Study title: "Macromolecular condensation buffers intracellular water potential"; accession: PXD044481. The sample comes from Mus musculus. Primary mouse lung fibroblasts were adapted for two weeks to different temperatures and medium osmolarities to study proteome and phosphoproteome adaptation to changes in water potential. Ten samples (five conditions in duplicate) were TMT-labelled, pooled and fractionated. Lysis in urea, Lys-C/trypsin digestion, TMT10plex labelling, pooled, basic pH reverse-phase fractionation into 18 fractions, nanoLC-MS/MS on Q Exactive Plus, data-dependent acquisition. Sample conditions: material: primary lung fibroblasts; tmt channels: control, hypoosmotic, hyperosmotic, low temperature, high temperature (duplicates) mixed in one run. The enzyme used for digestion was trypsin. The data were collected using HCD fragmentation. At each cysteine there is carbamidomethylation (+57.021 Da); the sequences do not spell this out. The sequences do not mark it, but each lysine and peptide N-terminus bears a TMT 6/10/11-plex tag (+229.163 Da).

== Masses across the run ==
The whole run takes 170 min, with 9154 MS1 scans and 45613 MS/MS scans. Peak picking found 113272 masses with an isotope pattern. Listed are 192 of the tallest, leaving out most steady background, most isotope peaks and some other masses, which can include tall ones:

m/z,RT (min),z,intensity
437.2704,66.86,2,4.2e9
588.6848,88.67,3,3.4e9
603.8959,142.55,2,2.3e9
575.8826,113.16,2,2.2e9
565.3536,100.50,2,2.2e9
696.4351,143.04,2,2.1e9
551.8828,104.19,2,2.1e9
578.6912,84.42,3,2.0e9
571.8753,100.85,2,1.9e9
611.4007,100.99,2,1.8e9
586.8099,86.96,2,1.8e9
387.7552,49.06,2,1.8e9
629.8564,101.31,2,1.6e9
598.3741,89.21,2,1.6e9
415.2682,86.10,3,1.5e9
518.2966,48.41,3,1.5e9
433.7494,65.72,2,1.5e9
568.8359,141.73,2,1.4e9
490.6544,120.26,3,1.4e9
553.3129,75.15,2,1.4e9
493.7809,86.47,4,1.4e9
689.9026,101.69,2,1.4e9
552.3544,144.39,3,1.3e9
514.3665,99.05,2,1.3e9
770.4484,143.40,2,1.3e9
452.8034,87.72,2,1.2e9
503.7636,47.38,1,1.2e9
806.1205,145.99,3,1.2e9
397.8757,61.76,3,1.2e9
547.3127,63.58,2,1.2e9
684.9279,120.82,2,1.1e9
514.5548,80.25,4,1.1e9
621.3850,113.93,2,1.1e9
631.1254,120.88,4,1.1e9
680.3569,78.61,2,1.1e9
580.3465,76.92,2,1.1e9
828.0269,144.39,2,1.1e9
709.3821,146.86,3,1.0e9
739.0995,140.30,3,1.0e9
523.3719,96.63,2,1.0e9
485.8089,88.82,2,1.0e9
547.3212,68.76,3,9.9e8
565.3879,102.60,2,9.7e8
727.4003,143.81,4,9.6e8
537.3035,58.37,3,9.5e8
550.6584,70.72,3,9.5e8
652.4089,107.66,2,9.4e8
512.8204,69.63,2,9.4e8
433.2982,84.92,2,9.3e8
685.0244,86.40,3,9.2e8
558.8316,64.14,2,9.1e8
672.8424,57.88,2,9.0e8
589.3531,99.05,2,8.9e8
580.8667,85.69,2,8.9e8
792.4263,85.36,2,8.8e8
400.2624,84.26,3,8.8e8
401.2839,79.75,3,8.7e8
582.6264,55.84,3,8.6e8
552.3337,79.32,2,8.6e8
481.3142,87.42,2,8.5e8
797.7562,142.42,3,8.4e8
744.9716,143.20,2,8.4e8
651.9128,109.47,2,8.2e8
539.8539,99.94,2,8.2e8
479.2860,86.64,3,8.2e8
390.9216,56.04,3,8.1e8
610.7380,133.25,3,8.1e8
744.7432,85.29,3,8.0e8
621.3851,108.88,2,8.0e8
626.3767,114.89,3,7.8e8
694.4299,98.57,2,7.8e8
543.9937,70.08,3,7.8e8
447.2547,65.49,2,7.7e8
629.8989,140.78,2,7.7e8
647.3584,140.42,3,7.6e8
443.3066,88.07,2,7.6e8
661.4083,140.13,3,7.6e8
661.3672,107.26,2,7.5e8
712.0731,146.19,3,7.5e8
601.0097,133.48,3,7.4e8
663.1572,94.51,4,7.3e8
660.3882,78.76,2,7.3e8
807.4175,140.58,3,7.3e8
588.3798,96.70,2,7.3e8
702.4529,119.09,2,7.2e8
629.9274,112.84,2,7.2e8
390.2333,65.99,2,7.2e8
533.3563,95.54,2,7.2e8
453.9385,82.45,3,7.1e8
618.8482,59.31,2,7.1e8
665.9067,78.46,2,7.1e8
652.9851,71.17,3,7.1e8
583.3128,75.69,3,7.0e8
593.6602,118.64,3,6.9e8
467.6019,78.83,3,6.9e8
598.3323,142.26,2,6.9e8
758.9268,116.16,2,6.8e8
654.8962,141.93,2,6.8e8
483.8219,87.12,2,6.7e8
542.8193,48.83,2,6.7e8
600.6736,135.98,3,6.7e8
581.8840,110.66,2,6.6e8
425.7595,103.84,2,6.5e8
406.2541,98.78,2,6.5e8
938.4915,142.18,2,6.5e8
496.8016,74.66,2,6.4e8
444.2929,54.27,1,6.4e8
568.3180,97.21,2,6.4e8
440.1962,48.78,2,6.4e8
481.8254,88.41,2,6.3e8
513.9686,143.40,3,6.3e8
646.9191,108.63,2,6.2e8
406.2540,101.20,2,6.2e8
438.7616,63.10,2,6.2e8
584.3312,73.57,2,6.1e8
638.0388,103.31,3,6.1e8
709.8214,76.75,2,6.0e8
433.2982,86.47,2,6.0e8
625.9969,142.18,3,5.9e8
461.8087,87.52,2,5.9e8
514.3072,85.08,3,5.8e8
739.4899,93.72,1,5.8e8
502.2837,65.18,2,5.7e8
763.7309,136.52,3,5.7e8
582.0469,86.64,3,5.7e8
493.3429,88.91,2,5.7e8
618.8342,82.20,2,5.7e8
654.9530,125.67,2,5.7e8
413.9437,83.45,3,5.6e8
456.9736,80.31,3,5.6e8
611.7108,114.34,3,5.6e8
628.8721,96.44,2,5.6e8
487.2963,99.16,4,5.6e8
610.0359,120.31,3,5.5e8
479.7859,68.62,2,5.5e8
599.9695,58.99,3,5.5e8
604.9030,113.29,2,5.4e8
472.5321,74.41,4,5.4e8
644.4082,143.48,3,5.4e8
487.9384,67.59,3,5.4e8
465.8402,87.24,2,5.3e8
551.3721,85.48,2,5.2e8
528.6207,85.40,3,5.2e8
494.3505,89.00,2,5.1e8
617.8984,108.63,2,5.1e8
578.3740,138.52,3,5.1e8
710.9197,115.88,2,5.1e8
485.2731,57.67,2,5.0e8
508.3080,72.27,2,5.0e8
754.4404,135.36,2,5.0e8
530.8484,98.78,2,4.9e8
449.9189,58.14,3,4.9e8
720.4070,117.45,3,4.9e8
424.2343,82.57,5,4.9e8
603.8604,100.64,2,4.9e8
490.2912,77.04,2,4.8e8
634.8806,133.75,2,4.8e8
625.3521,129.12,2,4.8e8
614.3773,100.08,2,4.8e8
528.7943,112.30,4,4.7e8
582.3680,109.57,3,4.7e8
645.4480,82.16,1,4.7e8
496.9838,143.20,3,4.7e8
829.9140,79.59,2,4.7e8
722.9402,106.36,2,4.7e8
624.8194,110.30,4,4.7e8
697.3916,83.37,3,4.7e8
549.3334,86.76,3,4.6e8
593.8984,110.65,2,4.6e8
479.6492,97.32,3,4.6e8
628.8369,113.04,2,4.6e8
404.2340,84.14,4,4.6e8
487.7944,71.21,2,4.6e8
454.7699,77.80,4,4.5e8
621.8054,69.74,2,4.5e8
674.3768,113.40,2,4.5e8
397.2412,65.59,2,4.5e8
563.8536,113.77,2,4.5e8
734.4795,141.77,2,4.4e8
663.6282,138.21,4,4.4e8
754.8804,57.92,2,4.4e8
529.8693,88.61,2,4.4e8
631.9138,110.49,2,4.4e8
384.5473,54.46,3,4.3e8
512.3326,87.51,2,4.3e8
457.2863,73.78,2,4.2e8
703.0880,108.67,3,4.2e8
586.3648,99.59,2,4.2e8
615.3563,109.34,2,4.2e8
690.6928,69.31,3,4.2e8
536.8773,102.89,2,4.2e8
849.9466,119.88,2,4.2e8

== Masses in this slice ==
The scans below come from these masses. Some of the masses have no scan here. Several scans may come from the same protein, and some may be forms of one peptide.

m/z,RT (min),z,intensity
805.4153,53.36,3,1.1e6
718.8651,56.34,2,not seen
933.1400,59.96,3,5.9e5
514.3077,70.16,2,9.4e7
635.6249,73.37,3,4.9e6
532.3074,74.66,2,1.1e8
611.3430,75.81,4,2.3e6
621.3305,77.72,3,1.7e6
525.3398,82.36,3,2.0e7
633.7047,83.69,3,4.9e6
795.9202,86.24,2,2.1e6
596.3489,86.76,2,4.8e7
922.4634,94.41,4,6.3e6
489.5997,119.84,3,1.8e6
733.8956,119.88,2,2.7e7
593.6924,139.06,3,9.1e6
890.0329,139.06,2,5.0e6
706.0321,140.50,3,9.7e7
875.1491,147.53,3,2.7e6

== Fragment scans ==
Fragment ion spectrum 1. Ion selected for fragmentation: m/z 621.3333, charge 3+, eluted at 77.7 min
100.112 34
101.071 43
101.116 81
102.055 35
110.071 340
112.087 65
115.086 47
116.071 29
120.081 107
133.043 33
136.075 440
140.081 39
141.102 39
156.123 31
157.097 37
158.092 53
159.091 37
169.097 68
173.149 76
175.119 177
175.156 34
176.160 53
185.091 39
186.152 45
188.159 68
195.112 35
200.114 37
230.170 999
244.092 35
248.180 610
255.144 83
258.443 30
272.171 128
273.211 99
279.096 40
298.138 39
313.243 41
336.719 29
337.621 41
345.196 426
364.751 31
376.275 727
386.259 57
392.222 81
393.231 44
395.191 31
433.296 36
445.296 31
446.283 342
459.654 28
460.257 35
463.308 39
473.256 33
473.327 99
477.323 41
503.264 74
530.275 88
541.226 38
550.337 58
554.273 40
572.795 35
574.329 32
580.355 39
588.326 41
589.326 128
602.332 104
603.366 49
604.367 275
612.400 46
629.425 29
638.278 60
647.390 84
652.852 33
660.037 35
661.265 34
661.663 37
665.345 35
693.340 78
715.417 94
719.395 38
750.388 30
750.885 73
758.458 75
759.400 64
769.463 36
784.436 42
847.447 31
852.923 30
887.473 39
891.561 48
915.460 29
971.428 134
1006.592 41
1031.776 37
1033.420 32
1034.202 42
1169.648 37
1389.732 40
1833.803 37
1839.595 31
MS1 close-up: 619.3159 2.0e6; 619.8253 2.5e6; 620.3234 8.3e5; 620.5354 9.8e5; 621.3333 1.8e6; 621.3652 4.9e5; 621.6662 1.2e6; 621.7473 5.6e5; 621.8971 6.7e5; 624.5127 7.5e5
Best hit: N(deam)QGYYDYVKPR - very strong, 99%
Source protein: 2-oxoglutarate dehydrogenase complex component E1 (Ogdh, Q60597)
Fragment matches:
ion	m/z
y1	175.12
y2	272.17
y3	629.43
y4++	364.75
y5	891.56
y5++	446.28
y6	1006.59
y7	1169.65
y9	1389.73
y10++	759.40
b1	345.20
b2	473.26
b3	530.28
b4	693.34
b6	971.43
y1-NH3	158.09
y2-NH3	255.14
y3-NH3	612.40
y10-H2O++	750.39
y10-NH3++	750.89
a4	665.35
internal YDYV	541.23
imm(Q)	101.07
imm(R-NH3)	112.09
imm(Y)	136.08
intact tag	230.17

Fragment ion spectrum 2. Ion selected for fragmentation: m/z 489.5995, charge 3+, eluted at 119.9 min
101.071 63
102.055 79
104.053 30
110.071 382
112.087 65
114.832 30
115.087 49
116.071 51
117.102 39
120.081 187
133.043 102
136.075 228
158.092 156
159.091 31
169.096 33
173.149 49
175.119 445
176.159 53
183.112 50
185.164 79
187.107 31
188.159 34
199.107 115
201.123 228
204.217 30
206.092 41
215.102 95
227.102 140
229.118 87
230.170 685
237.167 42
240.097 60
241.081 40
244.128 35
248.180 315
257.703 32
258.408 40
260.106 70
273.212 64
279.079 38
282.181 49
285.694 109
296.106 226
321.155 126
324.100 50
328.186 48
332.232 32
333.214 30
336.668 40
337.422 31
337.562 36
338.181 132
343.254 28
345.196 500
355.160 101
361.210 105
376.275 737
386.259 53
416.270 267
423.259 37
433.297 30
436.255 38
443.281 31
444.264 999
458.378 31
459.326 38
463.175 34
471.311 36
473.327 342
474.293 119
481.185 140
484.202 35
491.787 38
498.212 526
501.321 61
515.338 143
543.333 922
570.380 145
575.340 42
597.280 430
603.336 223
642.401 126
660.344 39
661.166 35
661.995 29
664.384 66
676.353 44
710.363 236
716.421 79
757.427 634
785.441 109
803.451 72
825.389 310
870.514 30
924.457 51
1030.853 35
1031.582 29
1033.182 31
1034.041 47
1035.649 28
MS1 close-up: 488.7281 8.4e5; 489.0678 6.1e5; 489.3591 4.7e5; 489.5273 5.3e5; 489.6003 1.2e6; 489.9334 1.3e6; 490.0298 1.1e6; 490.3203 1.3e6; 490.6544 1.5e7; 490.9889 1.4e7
Best hit: DVVVDLVCYR - very strong, 99%
Source protein: 2-oxoglutarate dehydrogenase complex component E1 (Ogdh, Q60597)
Fragment matches:
ion	m/z
y1	175.12
y2	338.18
y3	498.21
y4	597.28
y5	710.36
y6	825.39
y7	924.46
b1	345.20
b2	444.26
b3	543.33
b4	642.40
b5	757.43
b6	870.51
y1-NH3	158.09
y2-NH3	321.16
y3-NH3	481.19
a2	416.27
a3	515.34
internal VD-CO	187.11
internal DL-CO	201.12
internal VD	215.10
internal DL	229.12
internal VC	260.11
internal CY-CO	296.11
internal CY	324.10
internal VDL	328.19
imm(R-NH3)	112.09
imm(C(cam))	133.04
imm(Y)	136.08
intact tag	230.17

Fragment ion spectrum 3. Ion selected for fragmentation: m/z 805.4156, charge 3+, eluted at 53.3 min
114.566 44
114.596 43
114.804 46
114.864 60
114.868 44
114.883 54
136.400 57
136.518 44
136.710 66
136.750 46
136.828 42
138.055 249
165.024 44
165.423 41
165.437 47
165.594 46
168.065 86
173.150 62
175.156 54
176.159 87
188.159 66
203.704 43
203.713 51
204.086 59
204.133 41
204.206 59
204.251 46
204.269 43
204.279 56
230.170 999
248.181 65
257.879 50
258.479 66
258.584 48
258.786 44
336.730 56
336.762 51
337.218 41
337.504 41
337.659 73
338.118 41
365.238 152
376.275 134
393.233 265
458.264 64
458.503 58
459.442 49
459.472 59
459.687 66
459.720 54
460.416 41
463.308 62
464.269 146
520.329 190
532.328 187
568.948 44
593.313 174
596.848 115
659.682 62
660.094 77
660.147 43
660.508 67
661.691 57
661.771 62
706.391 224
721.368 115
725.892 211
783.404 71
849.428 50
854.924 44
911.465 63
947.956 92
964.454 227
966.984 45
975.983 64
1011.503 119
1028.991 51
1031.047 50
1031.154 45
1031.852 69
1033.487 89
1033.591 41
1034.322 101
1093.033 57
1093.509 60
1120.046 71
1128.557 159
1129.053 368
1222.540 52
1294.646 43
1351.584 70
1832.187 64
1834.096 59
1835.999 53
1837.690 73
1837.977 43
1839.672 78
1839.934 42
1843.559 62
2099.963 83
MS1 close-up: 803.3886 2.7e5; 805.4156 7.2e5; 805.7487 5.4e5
Best hit: YAEQQDEEEKGEGSK - very strong, 99%
Source protein: ATP-dependent RNA helicase DHX29 (Dhx29, Q6PGC1)
Fragment matches:
ion	m/z
y1	376.28
y2	463.31
y3	520.33
y5	706.39
y6++	532.33
y7++	596.85
y9++	725.89
y10++	783.40
y12++	911.47
y13++	975.98
y14++	1011.50
b1	393.23
b2	464.27
b3	593.31
b4	721.37
b5	849.43
b6	964.45
b8	1222.54
b9	1351.58
b10++	854.92
b12++	947.96
y13-H2O++	966.98
a1	365.24
intact tag	230.17

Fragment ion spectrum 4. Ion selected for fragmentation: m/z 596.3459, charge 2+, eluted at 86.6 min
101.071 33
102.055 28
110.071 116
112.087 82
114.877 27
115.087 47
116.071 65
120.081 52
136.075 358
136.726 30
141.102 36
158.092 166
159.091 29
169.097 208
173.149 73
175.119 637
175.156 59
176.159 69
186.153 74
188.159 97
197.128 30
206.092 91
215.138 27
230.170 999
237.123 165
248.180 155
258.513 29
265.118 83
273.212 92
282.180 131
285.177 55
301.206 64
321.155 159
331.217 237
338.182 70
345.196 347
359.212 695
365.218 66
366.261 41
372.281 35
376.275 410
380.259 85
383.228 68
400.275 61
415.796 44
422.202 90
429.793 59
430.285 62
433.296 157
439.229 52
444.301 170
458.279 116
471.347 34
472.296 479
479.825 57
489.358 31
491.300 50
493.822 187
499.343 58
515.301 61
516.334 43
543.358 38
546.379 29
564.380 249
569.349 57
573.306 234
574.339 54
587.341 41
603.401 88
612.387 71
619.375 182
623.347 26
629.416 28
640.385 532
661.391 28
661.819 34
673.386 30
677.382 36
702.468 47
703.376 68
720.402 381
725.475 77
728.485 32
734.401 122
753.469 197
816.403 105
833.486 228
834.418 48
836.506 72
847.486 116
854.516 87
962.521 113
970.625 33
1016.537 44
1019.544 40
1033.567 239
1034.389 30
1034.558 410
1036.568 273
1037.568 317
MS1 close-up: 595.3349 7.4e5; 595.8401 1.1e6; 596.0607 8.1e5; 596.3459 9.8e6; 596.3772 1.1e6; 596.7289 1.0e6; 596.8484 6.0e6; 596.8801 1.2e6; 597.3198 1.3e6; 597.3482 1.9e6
Best hit: EIPAITYR - strong, 90%
Source protein: Sushi, von Willebrand factor type A, EGF and pentraxin domain-containing protein 1 (Svep1, A2AVA0)
Fragment matches:
ion	m/z
y1	175.12
y2	338.18
y3	439.23
y5	623.35
y6	720.40
y7	833.49
b1	359.21
b2	472.30
b3	569.35
b4	640.39
b5	753.47
b6	854.52
y1-NH3	158.09
y2-NH3	321.16
y3-NH3	422.20
y6-NH3	703.38
b6-H2O	836.51
a1	331.22
a2	444.30
a4	612.39
a5	725.48
precursor-H2O++	587.34
internal IPA	282.18
internal PAIT	383.23
imm(E)	102.06
imm(R-NH3)	112.09
imm(Y)	136.08
intact tag	230.17

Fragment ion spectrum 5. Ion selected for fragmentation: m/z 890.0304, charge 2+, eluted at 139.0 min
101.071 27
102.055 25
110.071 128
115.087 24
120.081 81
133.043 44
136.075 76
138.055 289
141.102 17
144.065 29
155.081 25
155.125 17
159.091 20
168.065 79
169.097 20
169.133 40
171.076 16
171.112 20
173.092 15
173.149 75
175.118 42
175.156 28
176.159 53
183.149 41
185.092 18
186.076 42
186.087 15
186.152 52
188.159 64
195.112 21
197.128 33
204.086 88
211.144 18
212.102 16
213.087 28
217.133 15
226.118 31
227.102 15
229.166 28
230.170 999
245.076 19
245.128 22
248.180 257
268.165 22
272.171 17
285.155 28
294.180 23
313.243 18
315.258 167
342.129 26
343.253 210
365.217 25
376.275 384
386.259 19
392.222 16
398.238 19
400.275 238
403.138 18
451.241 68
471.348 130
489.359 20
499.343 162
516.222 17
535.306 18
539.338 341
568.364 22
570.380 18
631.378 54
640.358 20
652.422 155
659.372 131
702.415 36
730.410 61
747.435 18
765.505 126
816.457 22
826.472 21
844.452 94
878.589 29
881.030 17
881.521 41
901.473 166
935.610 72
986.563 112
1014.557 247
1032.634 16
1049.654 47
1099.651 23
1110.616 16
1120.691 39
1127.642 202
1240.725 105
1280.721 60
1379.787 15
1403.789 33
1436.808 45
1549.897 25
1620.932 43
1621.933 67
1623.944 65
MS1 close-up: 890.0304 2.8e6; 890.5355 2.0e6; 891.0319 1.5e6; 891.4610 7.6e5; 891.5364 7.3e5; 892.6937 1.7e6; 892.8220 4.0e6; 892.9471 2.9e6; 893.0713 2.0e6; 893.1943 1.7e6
Best hit: LGVCANGLLIYK - very strong, 99%
Source protein: Band 4.1-like protein 2 (Epb41l2, O70318)
Fragment matches:
ion	m/z
y1	376.28
y2	539.34
y3	652.42
y4	765.51
y5	878.59
y6	935.61
y7	1049.65
y8	1120.69
y9	1280.72
y10	1379.79
y11	1436.81
b1	343.25
b2	400.28
b3	499.34
b4	659.37
b5	730.41
b6	844.45
b7	901.47
b8	1014.56
b9	1127.64
b10	1240.73
b11	1403.79
y7-NH3	1032.63
b9-NH3	1110.62
a1	315.26
a3	471.35
a4	631.38
a5	702.42
a6	816.46
a8	986.56
a9	1099.65
precursor-H2O++	881.03
precursor-NH3++	881.52
internal GL	171.11
internal AN	186.09
internal NGL	285.16
internal NGLL	398.24
internal CANG	403.14
imm(C(cam))	133.04
imm(Y)	136.08
intact tag	230.17

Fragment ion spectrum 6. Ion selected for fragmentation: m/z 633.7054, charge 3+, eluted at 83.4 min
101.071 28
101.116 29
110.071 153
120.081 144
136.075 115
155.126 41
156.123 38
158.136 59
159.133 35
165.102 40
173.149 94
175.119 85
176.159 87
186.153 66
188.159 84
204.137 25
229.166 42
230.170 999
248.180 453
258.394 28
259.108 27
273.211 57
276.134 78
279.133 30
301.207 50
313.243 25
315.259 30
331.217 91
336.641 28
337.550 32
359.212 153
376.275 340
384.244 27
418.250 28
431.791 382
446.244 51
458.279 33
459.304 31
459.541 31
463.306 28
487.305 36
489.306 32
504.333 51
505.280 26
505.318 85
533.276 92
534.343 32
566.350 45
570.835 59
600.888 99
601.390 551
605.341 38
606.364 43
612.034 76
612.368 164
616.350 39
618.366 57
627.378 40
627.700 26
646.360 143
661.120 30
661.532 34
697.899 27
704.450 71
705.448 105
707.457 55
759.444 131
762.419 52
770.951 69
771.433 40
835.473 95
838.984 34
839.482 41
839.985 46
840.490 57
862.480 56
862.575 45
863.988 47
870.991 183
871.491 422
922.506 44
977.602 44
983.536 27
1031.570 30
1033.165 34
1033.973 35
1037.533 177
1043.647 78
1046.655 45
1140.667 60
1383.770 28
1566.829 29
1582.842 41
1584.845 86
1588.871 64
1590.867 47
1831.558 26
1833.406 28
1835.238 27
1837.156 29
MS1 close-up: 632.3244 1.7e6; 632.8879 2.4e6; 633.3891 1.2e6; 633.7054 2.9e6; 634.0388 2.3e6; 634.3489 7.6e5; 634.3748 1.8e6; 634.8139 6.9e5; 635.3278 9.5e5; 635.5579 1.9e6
Best hit: ESSLLYDKEK - very strong, 99%
Source protein: Endoplasmic reticulum aminopeptidase 1 (Erap1, Q9EQH2)
Fragment matches:
ion	m/z
y1	376.28
y2	505.32
y3	862.58
y3++	431.79
y4	977.60
y4++	489.31
y5	1140.67
y5++	570.84
y6++	627.38
y9++	770.95
b1	359.21
b2	446.24
b3	533.28
b4	646.36
b5	759.44
b6	922.51
b7	1037.53
b8++	697.90
b9++	762.42
y2-H2O	487.31
y6-H2O++	618.37
a1	331.22
a2	418.25
a3	505.28
precursor-H2O+++	627.70
imm(Y)	136.08
intact tag	230.17

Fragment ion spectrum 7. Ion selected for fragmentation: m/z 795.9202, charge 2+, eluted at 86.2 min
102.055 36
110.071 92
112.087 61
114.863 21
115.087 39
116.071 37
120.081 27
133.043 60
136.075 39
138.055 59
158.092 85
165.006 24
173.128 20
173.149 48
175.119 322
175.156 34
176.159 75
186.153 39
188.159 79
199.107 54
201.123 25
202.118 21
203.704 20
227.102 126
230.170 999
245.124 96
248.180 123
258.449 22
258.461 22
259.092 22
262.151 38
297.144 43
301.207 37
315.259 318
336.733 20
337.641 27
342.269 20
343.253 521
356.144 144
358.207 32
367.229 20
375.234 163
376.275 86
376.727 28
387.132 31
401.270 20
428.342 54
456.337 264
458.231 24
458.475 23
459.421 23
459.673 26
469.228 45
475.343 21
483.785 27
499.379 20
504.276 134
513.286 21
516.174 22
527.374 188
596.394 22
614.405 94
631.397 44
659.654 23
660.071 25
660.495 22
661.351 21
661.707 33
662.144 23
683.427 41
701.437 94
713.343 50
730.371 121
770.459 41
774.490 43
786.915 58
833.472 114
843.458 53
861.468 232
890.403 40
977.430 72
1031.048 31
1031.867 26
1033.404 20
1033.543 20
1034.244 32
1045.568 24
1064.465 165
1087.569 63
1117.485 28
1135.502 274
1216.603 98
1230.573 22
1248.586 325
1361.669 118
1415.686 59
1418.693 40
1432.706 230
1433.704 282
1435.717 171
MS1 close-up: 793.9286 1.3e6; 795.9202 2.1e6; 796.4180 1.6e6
Best hit: LLASSCPEELSR - very strong, 99%
Source protein: Sushi, von Willebrand factor type A, EGF and pentraxin domain-containing protein 1 (Svep1, A2AVA0)
Fragment matches:
ion	m/z
y1	175.12
y2	262.15
y3	375.23
y4	504.28
y6	730.37
y7	890.40
y8	977.43
y9	1064.47
y10	1135.50
y11	1248.59
b1	343.25
b2	456.34
b3	527.37
b4	614.41
b5	701.44
b6	861.47
b8	1087.57
b9	1216.60
y1-NH3	158.09
y2-NH3	245.12
y3-NH3	358.21
y6-NH3	713.34
y10-H2O	1117.49
y11-H2O	1230.57
b4-H2O	596.39
b5-H2O	683.43
b6-H2O	843.46
a1	315.26
a2	428.34
a3	499.38
a6	833.47
precursor-H2O++	786.92
internal LS-CO	173.13
internal PE-CO	199.11
internal LS	201.12
internal PE	227.10
internal EE	259.09
internal PEE	356.14
internal CPE	387.13
internal PEEL	469.23
internal CPEE	516.17
imm(E)	102.06
imm(R-NH3)	112.09
imm(C(cam))	133.04
intact tag	230.17

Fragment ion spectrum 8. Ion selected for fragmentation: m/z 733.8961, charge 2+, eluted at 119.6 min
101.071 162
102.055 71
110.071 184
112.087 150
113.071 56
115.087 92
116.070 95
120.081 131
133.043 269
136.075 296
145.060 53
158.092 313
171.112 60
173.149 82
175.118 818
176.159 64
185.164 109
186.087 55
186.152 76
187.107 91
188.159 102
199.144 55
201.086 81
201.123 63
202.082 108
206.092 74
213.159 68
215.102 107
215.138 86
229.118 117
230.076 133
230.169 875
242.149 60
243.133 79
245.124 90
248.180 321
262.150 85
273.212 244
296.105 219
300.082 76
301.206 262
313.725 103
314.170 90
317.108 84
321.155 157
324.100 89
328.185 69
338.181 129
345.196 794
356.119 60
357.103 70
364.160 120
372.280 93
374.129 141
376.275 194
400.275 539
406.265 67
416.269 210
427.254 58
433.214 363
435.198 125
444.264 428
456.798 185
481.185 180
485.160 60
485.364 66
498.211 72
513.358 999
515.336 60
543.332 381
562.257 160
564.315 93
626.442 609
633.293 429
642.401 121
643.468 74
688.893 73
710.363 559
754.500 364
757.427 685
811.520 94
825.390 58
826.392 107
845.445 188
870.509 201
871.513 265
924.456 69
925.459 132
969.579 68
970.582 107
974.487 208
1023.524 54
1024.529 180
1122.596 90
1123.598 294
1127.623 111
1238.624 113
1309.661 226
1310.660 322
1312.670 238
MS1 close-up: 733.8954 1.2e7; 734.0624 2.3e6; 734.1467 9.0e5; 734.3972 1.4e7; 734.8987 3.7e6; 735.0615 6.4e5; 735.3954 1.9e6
The same neutral mass as scan 2, at another charge and at about the same time. The peaks in common include scan 2's b5, b6, y1, y2, y3, y5, y6 and y7.
Best hit: DVVVDLVCYR - very strong, 99%
Source protein: 2-oxoglutarate dehydrogenase complex component E1 (Ogdh, Q60597)
Fragment matches:
ion	m/z
y1	175.12
y2	338.18
y3	498.21
y5	710.36
y6	825.39
y7	924.46
y8	1023.52
y9	1122.60
b1	345.20
b2	444.26
b3	543.33
b4	642.40
b5	757.43
b6	870.51
b7	969.58
y1-NH3	158.09
y2-NH3	321.16
y3-NH3	481.19
a2	416.27
a3	515.34
internal VVD	314.17
internal VDL	328.19
internal VVDL	427.25
imm(R-NH3)	112.09
imm(C(cam))	133.04
imm(Y)	136.08
intact tag	230.17

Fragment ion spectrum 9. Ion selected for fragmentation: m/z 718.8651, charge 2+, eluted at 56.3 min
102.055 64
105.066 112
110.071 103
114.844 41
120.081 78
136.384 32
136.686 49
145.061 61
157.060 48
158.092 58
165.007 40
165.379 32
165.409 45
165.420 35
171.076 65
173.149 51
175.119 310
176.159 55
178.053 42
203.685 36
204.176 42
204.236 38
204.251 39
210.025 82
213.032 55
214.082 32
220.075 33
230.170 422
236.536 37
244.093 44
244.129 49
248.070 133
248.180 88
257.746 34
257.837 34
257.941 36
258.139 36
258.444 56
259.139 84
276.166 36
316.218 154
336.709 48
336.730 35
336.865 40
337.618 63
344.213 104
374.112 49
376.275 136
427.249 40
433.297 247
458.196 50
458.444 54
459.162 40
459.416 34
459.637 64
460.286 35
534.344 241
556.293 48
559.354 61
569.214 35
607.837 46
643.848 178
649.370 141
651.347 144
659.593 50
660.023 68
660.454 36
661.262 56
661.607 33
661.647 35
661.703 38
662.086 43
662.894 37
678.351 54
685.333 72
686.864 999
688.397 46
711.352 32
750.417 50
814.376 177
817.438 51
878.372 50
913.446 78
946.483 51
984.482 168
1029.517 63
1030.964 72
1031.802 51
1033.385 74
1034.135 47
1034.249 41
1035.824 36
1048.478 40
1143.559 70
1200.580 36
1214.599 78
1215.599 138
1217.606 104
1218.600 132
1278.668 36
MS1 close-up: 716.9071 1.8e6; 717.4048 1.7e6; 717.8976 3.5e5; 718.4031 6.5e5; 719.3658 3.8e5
Best hit: NM(ox)EEEVAITR - strong, 90%
Source protein: 2-oxoglutarate dehydrogenase complex component E1 (Ogdh, Q60597)
Fragment matches:
ion	m/z
y1	175.12
y2	276.17
y4	460.29
y5	559.35
y6	688.40
y7	817.44
y8	946.48
b1	344.21
b5	878.37
b7	1048.48
y1-NH3	158.09
y2-NH3	259.14
y9-CH4SO	1029.52
b2-CH4SO	427.25
b3-CH4SO	556.29
b4-CH4SO	685.33
b5-CH4SO	814.38
b6-CH4SO	913.45
b7-CH4SO	984.48
b8-H2O	1143.56
a1	316.22
precursor-CH4SO++	686.86
imm(E)	102.06
intact tag	230.17

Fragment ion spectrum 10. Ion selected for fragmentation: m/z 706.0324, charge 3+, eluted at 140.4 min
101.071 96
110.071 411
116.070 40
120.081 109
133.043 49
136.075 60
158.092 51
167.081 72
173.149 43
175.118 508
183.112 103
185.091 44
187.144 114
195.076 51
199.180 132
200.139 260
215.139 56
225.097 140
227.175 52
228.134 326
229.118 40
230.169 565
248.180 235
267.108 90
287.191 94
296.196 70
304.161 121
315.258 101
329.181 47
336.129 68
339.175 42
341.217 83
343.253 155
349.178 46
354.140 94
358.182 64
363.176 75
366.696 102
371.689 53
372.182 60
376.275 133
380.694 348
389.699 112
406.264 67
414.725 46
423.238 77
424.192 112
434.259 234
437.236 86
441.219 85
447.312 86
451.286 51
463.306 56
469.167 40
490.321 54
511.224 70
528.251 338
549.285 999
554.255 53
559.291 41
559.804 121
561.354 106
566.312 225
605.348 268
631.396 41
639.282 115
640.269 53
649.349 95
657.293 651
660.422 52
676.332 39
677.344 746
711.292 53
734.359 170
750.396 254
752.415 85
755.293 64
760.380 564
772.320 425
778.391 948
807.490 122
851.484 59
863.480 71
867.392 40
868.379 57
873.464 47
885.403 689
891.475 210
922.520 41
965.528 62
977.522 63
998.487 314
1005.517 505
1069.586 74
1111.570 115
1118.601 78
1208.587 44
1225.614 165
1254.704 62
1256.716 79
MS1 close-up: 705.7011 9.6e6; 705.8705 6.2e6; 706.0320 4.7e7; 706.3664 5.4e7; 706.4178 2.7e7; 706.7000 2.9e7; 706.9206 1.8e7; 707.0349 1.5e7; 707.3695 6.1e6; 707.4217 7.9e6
Best hit: GFDQTINLILDESHER - very strong, 99%
Source protein: U6 snRNA-associated Sm-like protein LSm8 (Lsm8, Q6ZWM4)
Fragment matches:
ion	m/z
y1	175.12
y2	304.16
y3	441.22
y4	528.25
y5	657.29
y6	772.32
y7	885.40
y8	998.49
y9	1111.57
y10	1225.61
b1	287.19
b2	434.26
b3	549.29
b4	677.34
b5	778.39
b6	891.48
b7	1005.52
b8	1118.60
y1-NH3	158.09
y3-NH3	424.19
y4-NH3	511.22
y5-H2O	639.28
y5-NH3	640.27
y6-NH3	755.29
y7-H2O	867.39
y7-NH3	868.38
y10-NH3	1208.59
b5-H2O	760.38
b6-H2O	873.46
a2	406.26
a4	649.35
a5	750.40
a6	863.48
a7	977.52
internal TI-CO	187.14
internal LI-CO	199.18
internal IN-CO	200.14
internal TI	215.14
internal SH	225.10
internal LI	227.18
internal IN	228.13
internal LD	229.12
internal HE	267.11
internal TIN	329.18
internal ESH-H2O	336.13
internal INL	341.22
internal ESH	354.14
internal DESH	469.17
imm(Q)	101.07
imm(H)	110.07
imm(F)	120.08
intact tag	230.17
Apparently also in the isolation window: LFDFVNAK/2 at m/z 706.42, with y1 376.28, y2 447.31, b2 490.32, y3 561.35, b3 605.35, y4 660.42, b4 752.42, y5 807.49, b5 851.48, y6 922.52, b6 965.53, y7 1069.59

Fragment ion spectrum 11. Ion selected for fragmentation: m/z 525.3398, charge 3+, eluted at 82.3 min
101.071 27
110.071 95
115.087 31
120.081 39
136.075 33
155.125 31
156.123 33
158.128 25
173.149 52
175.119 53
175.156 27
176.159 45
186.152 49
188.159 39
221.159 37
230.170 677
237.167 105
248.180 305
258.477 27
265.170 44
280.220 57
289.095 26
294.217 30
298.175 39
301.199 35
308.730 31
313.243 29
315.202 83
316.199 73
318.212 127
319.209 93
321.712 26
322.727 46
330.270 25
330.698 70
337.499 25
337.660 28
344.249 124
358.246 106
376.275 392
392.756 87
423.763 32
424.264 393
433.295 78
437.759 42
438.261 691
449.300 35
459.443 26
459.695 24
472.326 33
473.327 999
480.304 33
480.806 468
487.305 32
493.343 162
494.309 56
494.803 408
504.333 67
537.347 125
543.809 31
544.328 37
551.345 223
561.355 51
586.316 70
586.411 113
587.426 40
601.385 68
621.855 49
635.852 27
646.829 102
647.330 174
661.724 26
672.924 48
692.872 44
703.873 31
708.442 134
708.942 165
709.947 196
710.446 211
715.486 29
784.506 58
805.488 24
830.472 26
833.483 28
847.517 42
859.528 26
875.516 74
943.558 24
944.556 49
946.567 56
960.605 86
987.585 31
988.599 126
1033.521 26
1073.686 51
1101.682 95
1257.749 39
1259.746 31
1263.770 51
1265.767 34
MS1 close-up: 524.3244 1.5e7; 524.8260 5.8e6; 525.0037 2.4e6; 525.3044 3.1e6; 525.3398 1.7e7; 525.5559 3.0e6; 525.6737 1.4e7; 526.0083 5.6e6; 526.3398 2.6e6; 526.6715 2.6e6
Best hit: QCKLLPK - moderate, 65% / QKCLLPK - very weak, 5% / other - very weak, 30%
The peaks leave doubt about the order of one residue pair.
Source protein: Pecanex-like protein 2 (Pcnx2, Q5DU28), if the peptide is right
Fragment matches under the best match:
ion	m/z
y1	376.28
y2	473.33
y2++	237.17
y3	586.41
b3	875.52
b3++	438.26
b4	988.60
b4++	494.80
b5	1101.68
b5++	551.35
a3	847.52
a4	960.61
a5	1073.69
imm(Q)	101.07
intact tag	230.17

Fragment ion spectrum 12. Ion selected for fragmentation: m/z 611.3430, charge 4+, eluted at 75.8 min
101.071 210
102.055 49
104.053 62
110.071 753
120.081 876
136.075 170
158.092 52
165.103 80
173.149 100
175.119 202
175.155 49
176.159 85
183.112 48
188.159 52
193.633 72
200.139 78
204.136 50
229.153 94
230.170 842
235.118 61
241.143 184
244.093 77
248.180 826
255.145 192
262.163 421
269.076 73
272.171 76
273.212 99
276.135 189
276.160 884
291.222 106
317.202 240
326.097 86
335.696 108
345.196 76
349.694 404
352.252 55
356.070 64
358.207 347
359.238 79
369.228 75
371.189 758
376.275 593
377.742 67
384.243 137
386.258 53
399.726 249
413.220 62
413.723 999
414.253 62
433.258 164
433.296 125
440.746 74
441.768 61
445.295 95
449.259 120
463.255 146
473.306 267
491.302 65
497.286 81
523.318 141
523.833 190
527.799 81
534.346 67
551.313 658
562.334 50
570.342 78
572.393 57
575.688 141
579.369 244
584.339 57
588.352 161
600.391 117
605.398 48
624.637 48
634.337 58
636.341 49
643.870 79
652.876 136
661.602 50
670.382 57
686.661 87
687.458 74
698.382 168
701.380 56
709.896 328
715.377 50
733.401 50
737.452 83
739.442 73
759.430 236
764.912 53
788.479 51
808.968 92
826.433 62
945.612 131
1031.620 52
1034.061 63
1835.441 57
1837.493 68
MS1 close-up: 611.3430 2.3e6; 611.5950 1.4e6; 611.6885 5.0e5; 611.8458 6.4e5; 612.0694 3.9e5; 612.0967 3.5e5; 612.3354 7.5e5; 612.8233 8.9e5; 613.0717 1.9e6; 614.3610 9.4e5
Best hit: SPHFQVVNEETPKDK - very strong, 99%
Source protein: Rab GTPase-activating protein 1 (Rabgap1, A2AWA9)
Fragment matches:
ion	m/z
y1	376.28
y2	491.30
y4	945.61
y4++	473.31
y5++	523.83
y6++	588.35
y7++	652.88
y8++	709.90
y9++	759.43
y10++	808.97
b1	317.20
b2	414.25
b3	551.31
b3++	276.16
b4	698.38
b4++	349.69
b5	826.43
b5++	413.72
b6++	463.26
b9++	634.34
y7-H2O++	643.87
y8-NH3++	701.38
a2	386.26
a3	523.32
a4	670.38
internal PH	235.12
internal NE	244.09
internal FQ	276.14
internal PKD	570.34
imm(Q)	101.07
imm(E)	102.06
imm(H)	110.07
imm(F)	120.08
intact tag	230.17

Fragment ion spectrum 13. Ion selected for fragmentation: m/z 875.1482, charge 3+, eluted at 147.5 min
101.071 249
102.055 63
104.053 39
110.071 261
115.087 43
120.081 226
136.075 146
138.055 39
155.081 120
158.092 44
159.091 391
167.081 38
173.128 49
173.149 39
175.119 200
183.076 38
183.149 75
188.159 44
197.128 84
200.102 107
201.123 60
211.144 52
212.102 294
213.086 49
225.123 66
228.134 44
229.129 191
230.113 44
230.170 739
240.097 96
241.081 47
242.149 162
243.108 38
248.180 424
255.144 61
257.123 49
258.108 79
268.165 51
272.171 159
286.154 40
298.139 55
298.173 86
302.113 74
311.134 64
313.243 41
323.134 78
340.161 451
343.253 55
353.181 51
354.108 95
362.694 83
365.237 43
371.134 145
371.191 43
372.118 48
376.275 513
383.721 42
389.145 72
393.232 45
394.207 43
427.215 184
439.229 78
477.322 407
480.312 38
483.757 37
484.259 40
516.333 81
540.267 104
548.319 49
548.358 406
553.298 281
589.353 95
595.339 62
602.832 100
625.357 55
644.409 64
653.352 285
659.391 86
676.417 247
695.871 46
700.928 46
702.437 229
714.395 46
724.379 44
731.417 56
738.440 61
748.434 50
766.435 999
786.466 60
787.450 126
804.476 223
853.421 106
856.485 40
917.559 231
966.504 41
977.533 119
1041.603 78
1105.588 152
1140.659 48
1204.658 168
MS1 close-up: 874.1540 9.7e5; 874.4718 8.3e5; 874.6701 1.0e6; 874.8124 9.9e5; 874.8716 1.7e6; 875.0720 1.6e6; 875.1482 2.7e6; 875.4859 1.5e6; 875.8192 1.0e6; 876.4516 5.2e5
Best hit: none found

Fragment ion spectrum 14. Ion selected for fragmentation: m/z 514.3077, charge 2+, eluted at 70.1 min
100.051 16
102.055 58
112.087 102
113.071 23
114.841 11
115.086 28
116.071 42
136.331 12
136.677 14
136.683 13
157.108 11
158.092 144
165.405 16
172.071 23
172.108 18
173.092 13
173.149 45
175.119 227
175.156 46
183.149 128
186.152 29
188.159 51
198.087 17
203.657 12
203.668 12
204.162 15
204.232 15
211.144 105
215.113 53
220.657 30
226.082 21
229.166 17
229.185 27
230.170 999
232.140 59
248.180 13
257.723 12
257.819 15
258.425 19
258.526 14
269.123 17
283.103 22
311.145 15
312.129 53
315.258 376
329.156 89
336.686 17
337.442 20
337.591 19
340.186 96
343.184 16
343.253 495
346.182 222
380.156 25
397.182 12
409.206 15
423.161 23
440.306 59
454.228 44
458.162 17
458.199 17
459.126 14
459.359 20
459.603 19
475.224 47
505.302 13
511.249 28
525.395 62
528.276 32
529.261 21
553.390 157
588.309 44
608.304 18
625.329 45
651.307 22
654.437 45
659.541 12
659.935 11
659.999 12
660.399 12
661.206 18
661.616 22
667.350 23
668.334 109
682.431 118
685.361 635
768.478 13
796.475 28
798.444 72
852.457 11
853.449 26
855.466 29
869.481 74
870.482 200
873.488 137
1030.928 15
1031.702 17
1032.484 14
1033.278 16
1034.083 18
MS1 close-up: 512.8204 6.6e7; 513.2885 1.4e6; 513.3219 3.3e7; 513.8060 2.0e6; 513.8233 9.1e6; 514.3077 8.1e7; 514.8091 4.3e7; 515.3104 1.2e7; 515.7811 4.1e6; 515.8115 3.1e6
Best hit: LPLENGR - very strong, 99%
Source protein: Glycerol-3-phosphate phosphatase (Pgp, Q8CHP8)
Fragment matches:
ion	m/z
y1	175.12
y2	232.14
y3	346.18
y4	475.22
y5	588.31
y6	685.36
y6++	343.18
b1	343.25
b2	440.31
b3	553.39
b4	682.43
b5	796.48
y1-H2O	157.11
y1-NH3	158.09
y2-NH3	215.11
y3-NH3	329.16
y4-NH3	458.20
y6-H2O	667.35
y6-NH3	668.33
a1	315.26
a3	525.40
a4	654.44
a5	768.48
precursor-H2O++	505.30
internal NG	172.07
internal PL-CO	183.15
internal PL	211.14
internal PLE	340.19
internal PLEN	454.23
internal PLENG	511.25
imm(E)	102.06
imm(R-NH3)	112.09
intact tag	230.17

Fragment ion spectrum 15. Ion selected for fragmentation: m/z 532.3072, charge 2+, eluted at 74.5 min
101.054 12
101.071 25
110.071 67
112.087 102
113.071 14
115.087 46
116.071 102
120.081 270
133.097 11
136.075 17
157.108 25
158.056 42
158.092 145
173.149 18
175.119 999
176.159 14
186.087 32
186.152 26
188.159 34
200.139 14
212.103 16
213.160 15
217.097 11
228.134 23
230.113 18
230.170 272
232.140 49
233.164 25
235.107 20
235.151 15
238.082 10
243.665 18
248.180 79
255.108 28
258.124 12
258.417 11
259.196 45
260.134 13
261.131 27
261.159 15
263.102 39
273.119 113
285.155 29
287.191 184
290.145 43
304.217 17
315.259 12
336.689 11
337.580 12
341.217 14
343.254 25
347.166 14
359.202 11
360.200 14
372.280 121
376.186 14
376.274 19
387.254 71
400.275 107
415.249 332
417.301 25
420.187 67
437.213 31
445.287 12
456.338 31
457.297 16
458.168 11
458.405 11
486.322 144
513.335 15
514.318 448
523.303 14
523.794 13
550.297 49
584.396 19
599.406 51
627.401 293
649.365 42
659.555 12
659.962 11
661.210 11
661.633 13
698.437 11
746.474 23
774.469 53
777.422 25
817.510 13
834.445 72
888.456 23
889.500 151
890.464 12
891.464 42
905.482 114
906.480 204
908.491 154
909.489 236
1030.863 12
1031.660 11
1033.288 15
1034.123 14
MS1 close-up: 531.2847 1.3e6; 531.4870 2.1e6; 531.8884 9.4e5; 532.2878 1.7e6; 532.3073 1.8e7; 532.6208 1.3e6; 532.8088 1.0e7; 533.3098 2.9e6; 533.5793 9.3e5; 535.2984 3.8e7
Best hit: GQVLFDR - very strong, 99%
Source protein: Band 4.1-like protein 2 (Epb41l2, O70318)
Fragment matches:
ion	m/z
y1	175.12
y2	290.15
y3	437.21
y4	550.30
y5	649.37
y6	777.42
b1	287.19
b2	415.25
b3	514.32
b4	627.40
b5	774.47
b6	889.50
y1-H2O	157.11
y1-NH3	158.09
y2-NH3	273.12
y3-NH3	420.19
a1	259.20
a2	387.25
a3	486.32
a4	599.41
a5	746.47
precursor-H2O++	523.30
precursor-NH3++	523.79
internal QV-CO	200.14
internal VL	213.16
internal QV	228.13
internal LF-CO	233.16
internal FD-CO	235.11
internal LF	261.16
internal FD	263.10
internal QVL	341.22
internal LFD	376.19
imm(Q)	101.07
imm(R-NH3)	112.09
imm(F)	120.08
intact tag	230.17

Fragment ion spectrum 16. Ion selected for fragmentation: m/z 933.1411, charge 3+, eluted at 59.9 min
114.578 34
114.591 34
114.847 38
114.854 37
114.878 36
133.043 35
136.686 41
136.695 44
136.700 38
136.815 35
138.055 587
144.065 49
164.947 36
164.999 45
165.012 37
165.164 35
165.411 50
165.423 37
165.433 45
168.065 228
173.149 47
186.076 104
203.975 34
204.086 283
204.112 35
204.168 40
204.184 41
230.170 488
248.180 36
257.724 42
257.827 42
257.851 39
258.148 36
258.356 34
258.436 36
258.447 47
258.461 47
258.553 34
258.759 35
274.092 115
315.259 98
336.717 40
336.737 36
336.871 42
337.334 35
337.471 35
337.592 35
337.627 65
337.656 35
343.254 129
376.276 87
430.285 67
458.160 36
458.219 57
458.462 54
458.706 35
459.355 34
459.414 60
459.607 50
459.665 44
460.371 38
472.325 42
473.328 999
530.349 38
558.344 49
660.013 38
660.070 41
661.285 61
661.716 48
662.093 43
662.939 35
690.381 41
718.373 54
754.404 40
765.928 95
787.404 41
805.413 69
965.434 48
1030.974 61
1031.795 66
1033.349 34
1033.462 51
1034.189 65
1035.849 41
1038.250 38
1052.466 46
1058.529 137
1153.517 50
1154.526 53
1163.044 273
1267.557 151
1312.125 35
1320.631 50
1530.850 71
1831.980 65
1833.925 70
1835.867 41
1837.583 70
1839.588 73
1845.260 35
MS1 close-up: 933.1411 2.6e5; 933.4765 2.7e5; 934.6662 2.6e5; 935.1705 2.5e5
Best hit: LSQCSCSTNPSSGQEKDPK - very strong, 99%
Source protein: Nuclear receptor coactivator 3 (Ncoa3, O09000)
Fragment matches:
ion	m/z
y1	376.28
y2	473.33
y10	1530.85
y10++	765.93
b1	343.25
b2	430.29
b3	558.34
b4	718.37
b5	805.41
b6	965.43
b7	1052.47
b8	1153.52
b9	1267.56
b17++	1163.04
b17-NH3++	1154.53
a1	315.26
a3	530.35
a4	690.38
imm(C(cam))	133.04
intact tag	230.17

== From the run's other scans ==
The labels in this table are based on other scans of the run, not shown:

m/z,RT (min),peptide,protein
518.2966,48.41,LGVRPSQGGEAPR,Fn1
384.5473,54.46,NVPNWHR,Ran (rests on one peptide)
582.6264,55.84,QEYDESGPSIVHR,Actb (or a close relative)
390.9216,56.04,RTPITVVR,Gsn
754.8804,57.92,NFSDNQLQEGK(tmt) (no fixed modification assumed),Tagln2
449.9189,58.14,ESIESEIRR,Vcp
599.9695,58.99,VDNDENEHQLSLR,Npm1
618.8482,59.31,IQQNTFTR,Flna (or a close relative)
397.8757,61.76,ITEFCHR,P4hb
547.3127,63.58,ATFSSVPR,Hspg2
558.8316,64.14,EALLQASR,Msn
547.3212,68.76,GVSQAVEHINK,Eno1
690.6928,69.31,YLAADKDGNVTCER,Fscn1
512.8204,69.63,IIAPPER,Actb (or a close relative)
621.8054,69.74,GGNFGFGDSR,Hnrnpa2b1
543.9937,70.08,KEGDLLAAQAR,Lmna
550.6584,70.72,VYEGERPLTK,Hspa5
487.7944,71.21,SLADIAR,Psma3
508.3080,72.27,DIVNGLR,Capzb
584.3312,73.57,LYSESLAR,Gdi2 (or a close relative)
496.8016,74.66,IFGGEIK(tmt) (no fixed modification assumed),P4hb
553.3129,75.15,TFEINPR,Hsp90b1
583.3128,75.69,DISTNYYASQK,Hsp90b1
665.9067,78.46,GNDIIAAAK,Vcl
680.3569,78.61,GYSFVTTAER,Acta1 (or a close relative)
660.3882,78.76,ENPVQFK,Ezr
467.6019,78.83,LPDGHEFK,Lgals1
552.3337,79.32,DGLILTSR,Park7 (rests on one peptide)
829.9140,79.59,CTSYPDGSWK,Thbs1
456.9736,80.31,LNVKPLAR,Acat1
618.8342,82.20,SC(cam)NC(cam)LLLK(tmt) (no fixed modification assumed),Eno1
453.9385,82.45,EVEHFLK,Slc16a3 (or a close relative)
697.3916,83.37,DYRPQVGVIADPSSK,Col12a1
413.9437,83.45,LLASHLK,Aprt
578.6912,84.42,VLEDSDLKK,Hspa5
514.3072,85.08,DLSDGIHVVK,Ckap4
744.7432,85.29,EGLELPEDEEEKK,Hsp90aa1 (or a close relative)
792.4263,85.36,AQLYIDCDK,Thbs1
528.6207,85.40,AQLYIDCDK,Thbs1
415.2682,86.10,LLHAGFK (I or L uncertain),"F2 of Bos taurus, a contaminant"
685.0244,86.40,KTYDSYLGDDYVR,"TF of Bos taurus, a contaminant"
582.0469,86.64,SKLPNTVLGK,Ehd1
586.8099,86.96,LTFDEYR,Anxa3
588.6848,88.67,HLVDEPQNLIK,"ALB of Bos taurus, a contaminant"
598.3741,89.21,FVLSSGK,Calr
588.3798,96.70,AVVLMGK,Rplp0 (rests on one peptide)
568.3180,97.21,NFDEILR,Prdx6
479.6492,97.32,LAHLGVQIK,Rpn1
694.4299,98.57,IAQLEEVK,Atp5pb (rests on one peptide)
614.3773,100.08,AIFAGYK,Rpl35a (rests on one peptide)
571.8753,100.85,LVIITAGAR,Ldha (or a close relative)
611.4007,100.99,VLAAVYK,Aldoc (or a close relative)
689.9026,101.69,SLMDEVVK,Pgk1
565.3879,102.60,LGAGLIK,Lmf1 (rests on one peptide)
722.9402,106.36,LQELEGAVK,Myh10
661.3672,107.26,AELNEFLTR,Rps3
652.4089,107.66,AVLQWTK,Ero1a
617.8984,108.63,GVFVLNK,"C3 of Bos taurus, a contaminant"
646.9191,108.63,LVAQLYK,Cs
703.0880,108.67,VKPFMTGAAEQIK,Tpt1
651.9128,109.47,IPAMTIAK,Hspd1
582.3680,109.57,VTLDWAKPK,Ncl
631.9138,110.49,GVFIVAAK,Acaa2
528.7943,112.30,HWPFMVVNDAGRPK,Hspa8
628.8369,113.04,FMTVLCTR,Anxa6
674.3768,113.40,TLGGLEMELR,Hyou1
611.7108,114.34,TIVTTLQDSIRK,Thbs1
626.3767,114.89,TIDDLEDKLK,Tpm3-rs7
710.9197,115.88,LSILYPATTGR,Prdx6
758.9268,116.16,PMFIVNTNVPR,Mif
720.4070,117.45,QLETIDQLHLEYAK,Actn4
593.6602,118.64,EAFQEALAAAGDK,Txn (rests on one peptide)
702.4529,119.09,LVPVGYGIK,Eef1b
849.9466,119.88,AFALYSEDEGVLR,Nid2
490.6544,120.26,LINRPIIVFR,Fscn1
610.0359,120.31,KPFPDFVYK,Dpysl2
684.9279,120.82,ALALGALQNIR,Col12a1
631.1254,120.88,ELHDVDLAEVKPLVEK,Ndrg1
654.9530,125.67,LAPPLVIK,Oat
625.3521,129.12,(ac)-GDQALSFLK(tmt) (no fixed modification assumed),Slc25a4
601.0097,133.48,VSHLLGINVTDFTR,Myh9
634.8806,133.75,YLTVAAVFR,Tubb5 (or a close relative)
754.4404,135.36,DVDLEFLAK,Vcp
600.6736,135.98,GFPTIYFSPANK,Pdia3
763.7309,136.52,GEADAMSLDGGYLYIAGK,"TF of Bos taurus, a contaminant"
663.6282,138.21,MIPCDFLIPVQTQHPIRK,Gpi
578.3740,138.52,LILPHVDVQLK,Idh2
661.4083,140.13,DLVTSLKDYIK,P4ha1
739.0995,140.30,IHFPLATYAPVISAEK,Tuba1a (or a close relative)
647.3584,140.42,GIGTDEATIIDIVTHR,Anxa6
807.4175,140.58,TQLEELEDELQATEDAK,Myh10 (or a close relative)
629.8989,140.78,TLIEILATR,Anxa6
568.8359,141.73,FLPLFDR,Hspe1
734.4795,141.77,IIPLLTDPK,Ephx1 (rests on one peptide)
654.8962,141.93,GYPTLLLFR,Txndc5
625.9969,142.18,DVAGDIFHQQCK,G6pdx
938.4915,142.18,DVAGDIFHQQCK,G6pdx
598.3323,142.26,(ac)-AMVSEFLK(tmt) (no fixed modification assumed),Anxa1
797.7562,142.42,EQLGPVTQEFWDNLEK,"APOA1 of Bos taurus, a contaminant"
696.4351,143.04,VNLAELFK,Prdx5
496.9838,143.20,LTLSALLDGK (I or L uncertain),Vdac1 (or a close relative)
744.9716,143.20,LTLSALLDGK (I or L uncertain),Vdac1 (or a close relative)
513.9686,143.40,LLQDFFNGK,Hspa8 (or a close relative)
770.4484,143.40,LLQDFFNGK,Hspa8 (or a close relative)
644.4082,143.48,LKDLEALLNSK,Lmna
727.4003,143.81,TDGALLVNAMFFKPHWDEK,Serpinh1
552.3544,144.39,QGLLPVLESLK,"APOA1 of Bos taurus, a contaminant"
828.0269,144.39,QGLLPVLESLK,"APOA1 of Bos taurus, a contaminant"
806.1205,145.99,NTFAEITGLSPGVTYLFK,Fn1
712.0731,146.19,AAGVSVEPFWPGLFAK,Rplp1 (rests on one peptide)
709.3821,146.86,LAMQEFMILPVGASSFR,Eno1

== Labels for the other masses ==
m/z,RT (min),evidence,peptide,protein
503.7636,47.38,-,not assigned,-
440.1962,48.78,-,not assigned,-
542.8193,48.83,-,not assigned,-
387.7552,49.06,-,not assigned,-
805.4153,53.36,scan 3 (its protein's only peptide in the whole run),YAEQQDEEEKGEGSK,Dhx29 (rests on one peptide)
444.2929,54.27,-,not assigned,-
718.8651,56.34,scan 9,NM(ox)EEEVAITR,Ogdh
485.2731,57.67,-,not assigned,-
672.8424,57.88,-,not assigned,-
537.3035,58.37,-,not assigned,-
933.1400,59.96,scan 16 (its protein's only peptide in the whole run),LSQCSCSTNPSSGQEKDPK,Ncoa3 (rests on one peptide)
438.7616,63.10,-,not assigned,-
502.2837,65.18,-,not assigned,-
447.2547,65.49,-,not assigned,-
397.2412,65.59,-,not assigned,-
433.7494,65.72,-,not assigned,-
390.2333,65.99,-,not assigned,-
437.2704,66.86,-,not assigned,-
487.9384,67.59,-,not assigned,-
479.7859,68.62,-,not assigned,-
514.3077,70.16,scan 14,LPLENGR,Pgp
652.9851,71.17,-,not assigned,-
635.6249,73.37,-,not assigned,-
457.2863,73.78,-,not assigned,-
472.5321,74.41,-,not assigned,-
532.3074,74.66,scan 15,GQVLFDR,Epb41l2
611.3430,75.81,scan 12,SPHFQVVNEETPKDK,Rabgap1
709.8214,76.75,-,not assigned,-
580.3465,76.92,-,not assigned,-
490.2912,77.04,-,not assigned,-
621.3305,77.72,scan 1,N(deam)QGYYDYVKPR,Ogdh
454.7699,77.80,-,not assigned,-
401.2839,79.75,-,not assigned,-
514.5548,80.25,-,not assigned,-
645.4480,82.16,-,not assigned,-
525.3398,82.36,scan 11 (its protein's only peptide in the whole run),QCKLLPK (uncertain),"Pcnx2, if the peptide is right (rests on one peptide)"
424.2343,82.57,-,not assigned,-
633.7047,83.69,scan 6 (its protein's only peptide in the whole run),ESSLLYDKEK,Erap1 (rests on one peptide)
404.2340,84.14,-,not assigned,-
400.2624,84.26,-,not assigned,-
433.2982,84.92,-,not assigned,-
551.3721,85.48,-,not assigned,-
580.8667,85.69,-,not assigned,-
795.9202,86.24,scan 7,LLASSCPEELSR,Svep1
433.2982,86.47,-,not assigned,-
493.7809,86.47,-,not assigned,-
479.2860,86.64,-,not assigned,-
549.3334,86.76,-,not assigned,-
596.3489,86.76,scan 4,EIPAITYR,Svep1
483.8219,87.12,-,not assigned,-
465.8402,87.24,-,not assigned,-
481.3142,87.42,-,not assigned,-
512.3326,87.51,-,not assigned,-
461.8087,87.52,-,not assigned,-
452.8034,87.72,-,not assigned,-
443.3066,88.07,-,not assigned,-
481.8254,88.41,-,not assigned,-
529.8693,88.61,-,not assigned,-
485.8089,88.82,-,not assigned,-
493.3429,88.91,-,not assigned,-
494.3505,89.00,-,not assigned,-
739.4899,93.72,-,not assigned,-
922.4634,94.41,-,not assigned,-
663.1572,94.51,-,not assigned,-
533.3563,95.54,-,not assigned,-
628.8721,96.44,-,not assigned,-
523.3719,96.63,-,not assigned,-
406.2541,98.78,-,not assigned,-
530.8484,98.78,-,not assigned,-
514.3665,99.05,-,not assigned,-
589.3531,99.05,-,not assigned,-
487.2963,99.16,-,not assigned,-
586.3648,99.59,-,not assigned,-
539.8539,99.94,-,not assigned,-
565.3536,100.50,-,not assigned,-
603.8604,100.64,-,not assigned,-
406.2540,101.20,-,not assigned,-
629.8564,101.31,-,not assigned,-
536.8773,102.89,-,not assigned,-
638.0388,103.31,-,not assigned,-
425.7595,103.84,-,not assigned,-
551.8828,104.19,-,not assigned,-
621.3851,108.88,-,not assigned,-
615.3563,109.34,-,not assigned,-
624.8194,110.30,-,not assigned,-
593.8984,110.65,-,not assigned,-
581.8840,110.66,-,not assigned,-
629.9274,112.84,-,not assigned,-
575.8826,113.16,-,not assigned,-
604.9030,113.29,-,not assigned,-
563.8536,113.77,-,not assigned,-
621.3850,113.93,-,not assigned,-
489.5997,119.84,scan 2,DVVVDLVCYR,Ogdh
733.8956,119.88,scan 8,DVVVDLVCYR,Ogdh
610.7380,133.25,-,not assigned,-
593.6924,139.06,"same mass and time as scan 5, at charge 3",LGVCANGLLIYK,Epb41l2
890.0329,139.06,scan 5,LGVCANGLLIYK,Epb41l2
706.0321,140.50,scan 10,GFDQTINLILDESHER,Lsm8
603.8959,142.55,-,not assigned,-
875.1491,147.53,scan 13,not assigned,-

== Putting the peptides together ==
- Scans 1, 2, 8 and 9: 3 peptides of 2-oxoglutarate dehydrogenase complex component E1 (Ogdh, Q60597). These scans cover residues 500-509, 920-929 and 962-972 of its 1023 residues.
- Scans 4 and 7: 2 peptides of Sushi, von Willebrand factor type A, EGF and pentraxin domain-containing protein 1 (Svep1, A2AVA0). These scans cover residues 157-164 and 1590-1601 of its 3567 residues.
- Scans 5 and 15: 2 peptides of Band 4.1-like protein 2 (Epb41l2, O70318). These scans cover residues 233-239 and 414-425 of its 988 residues.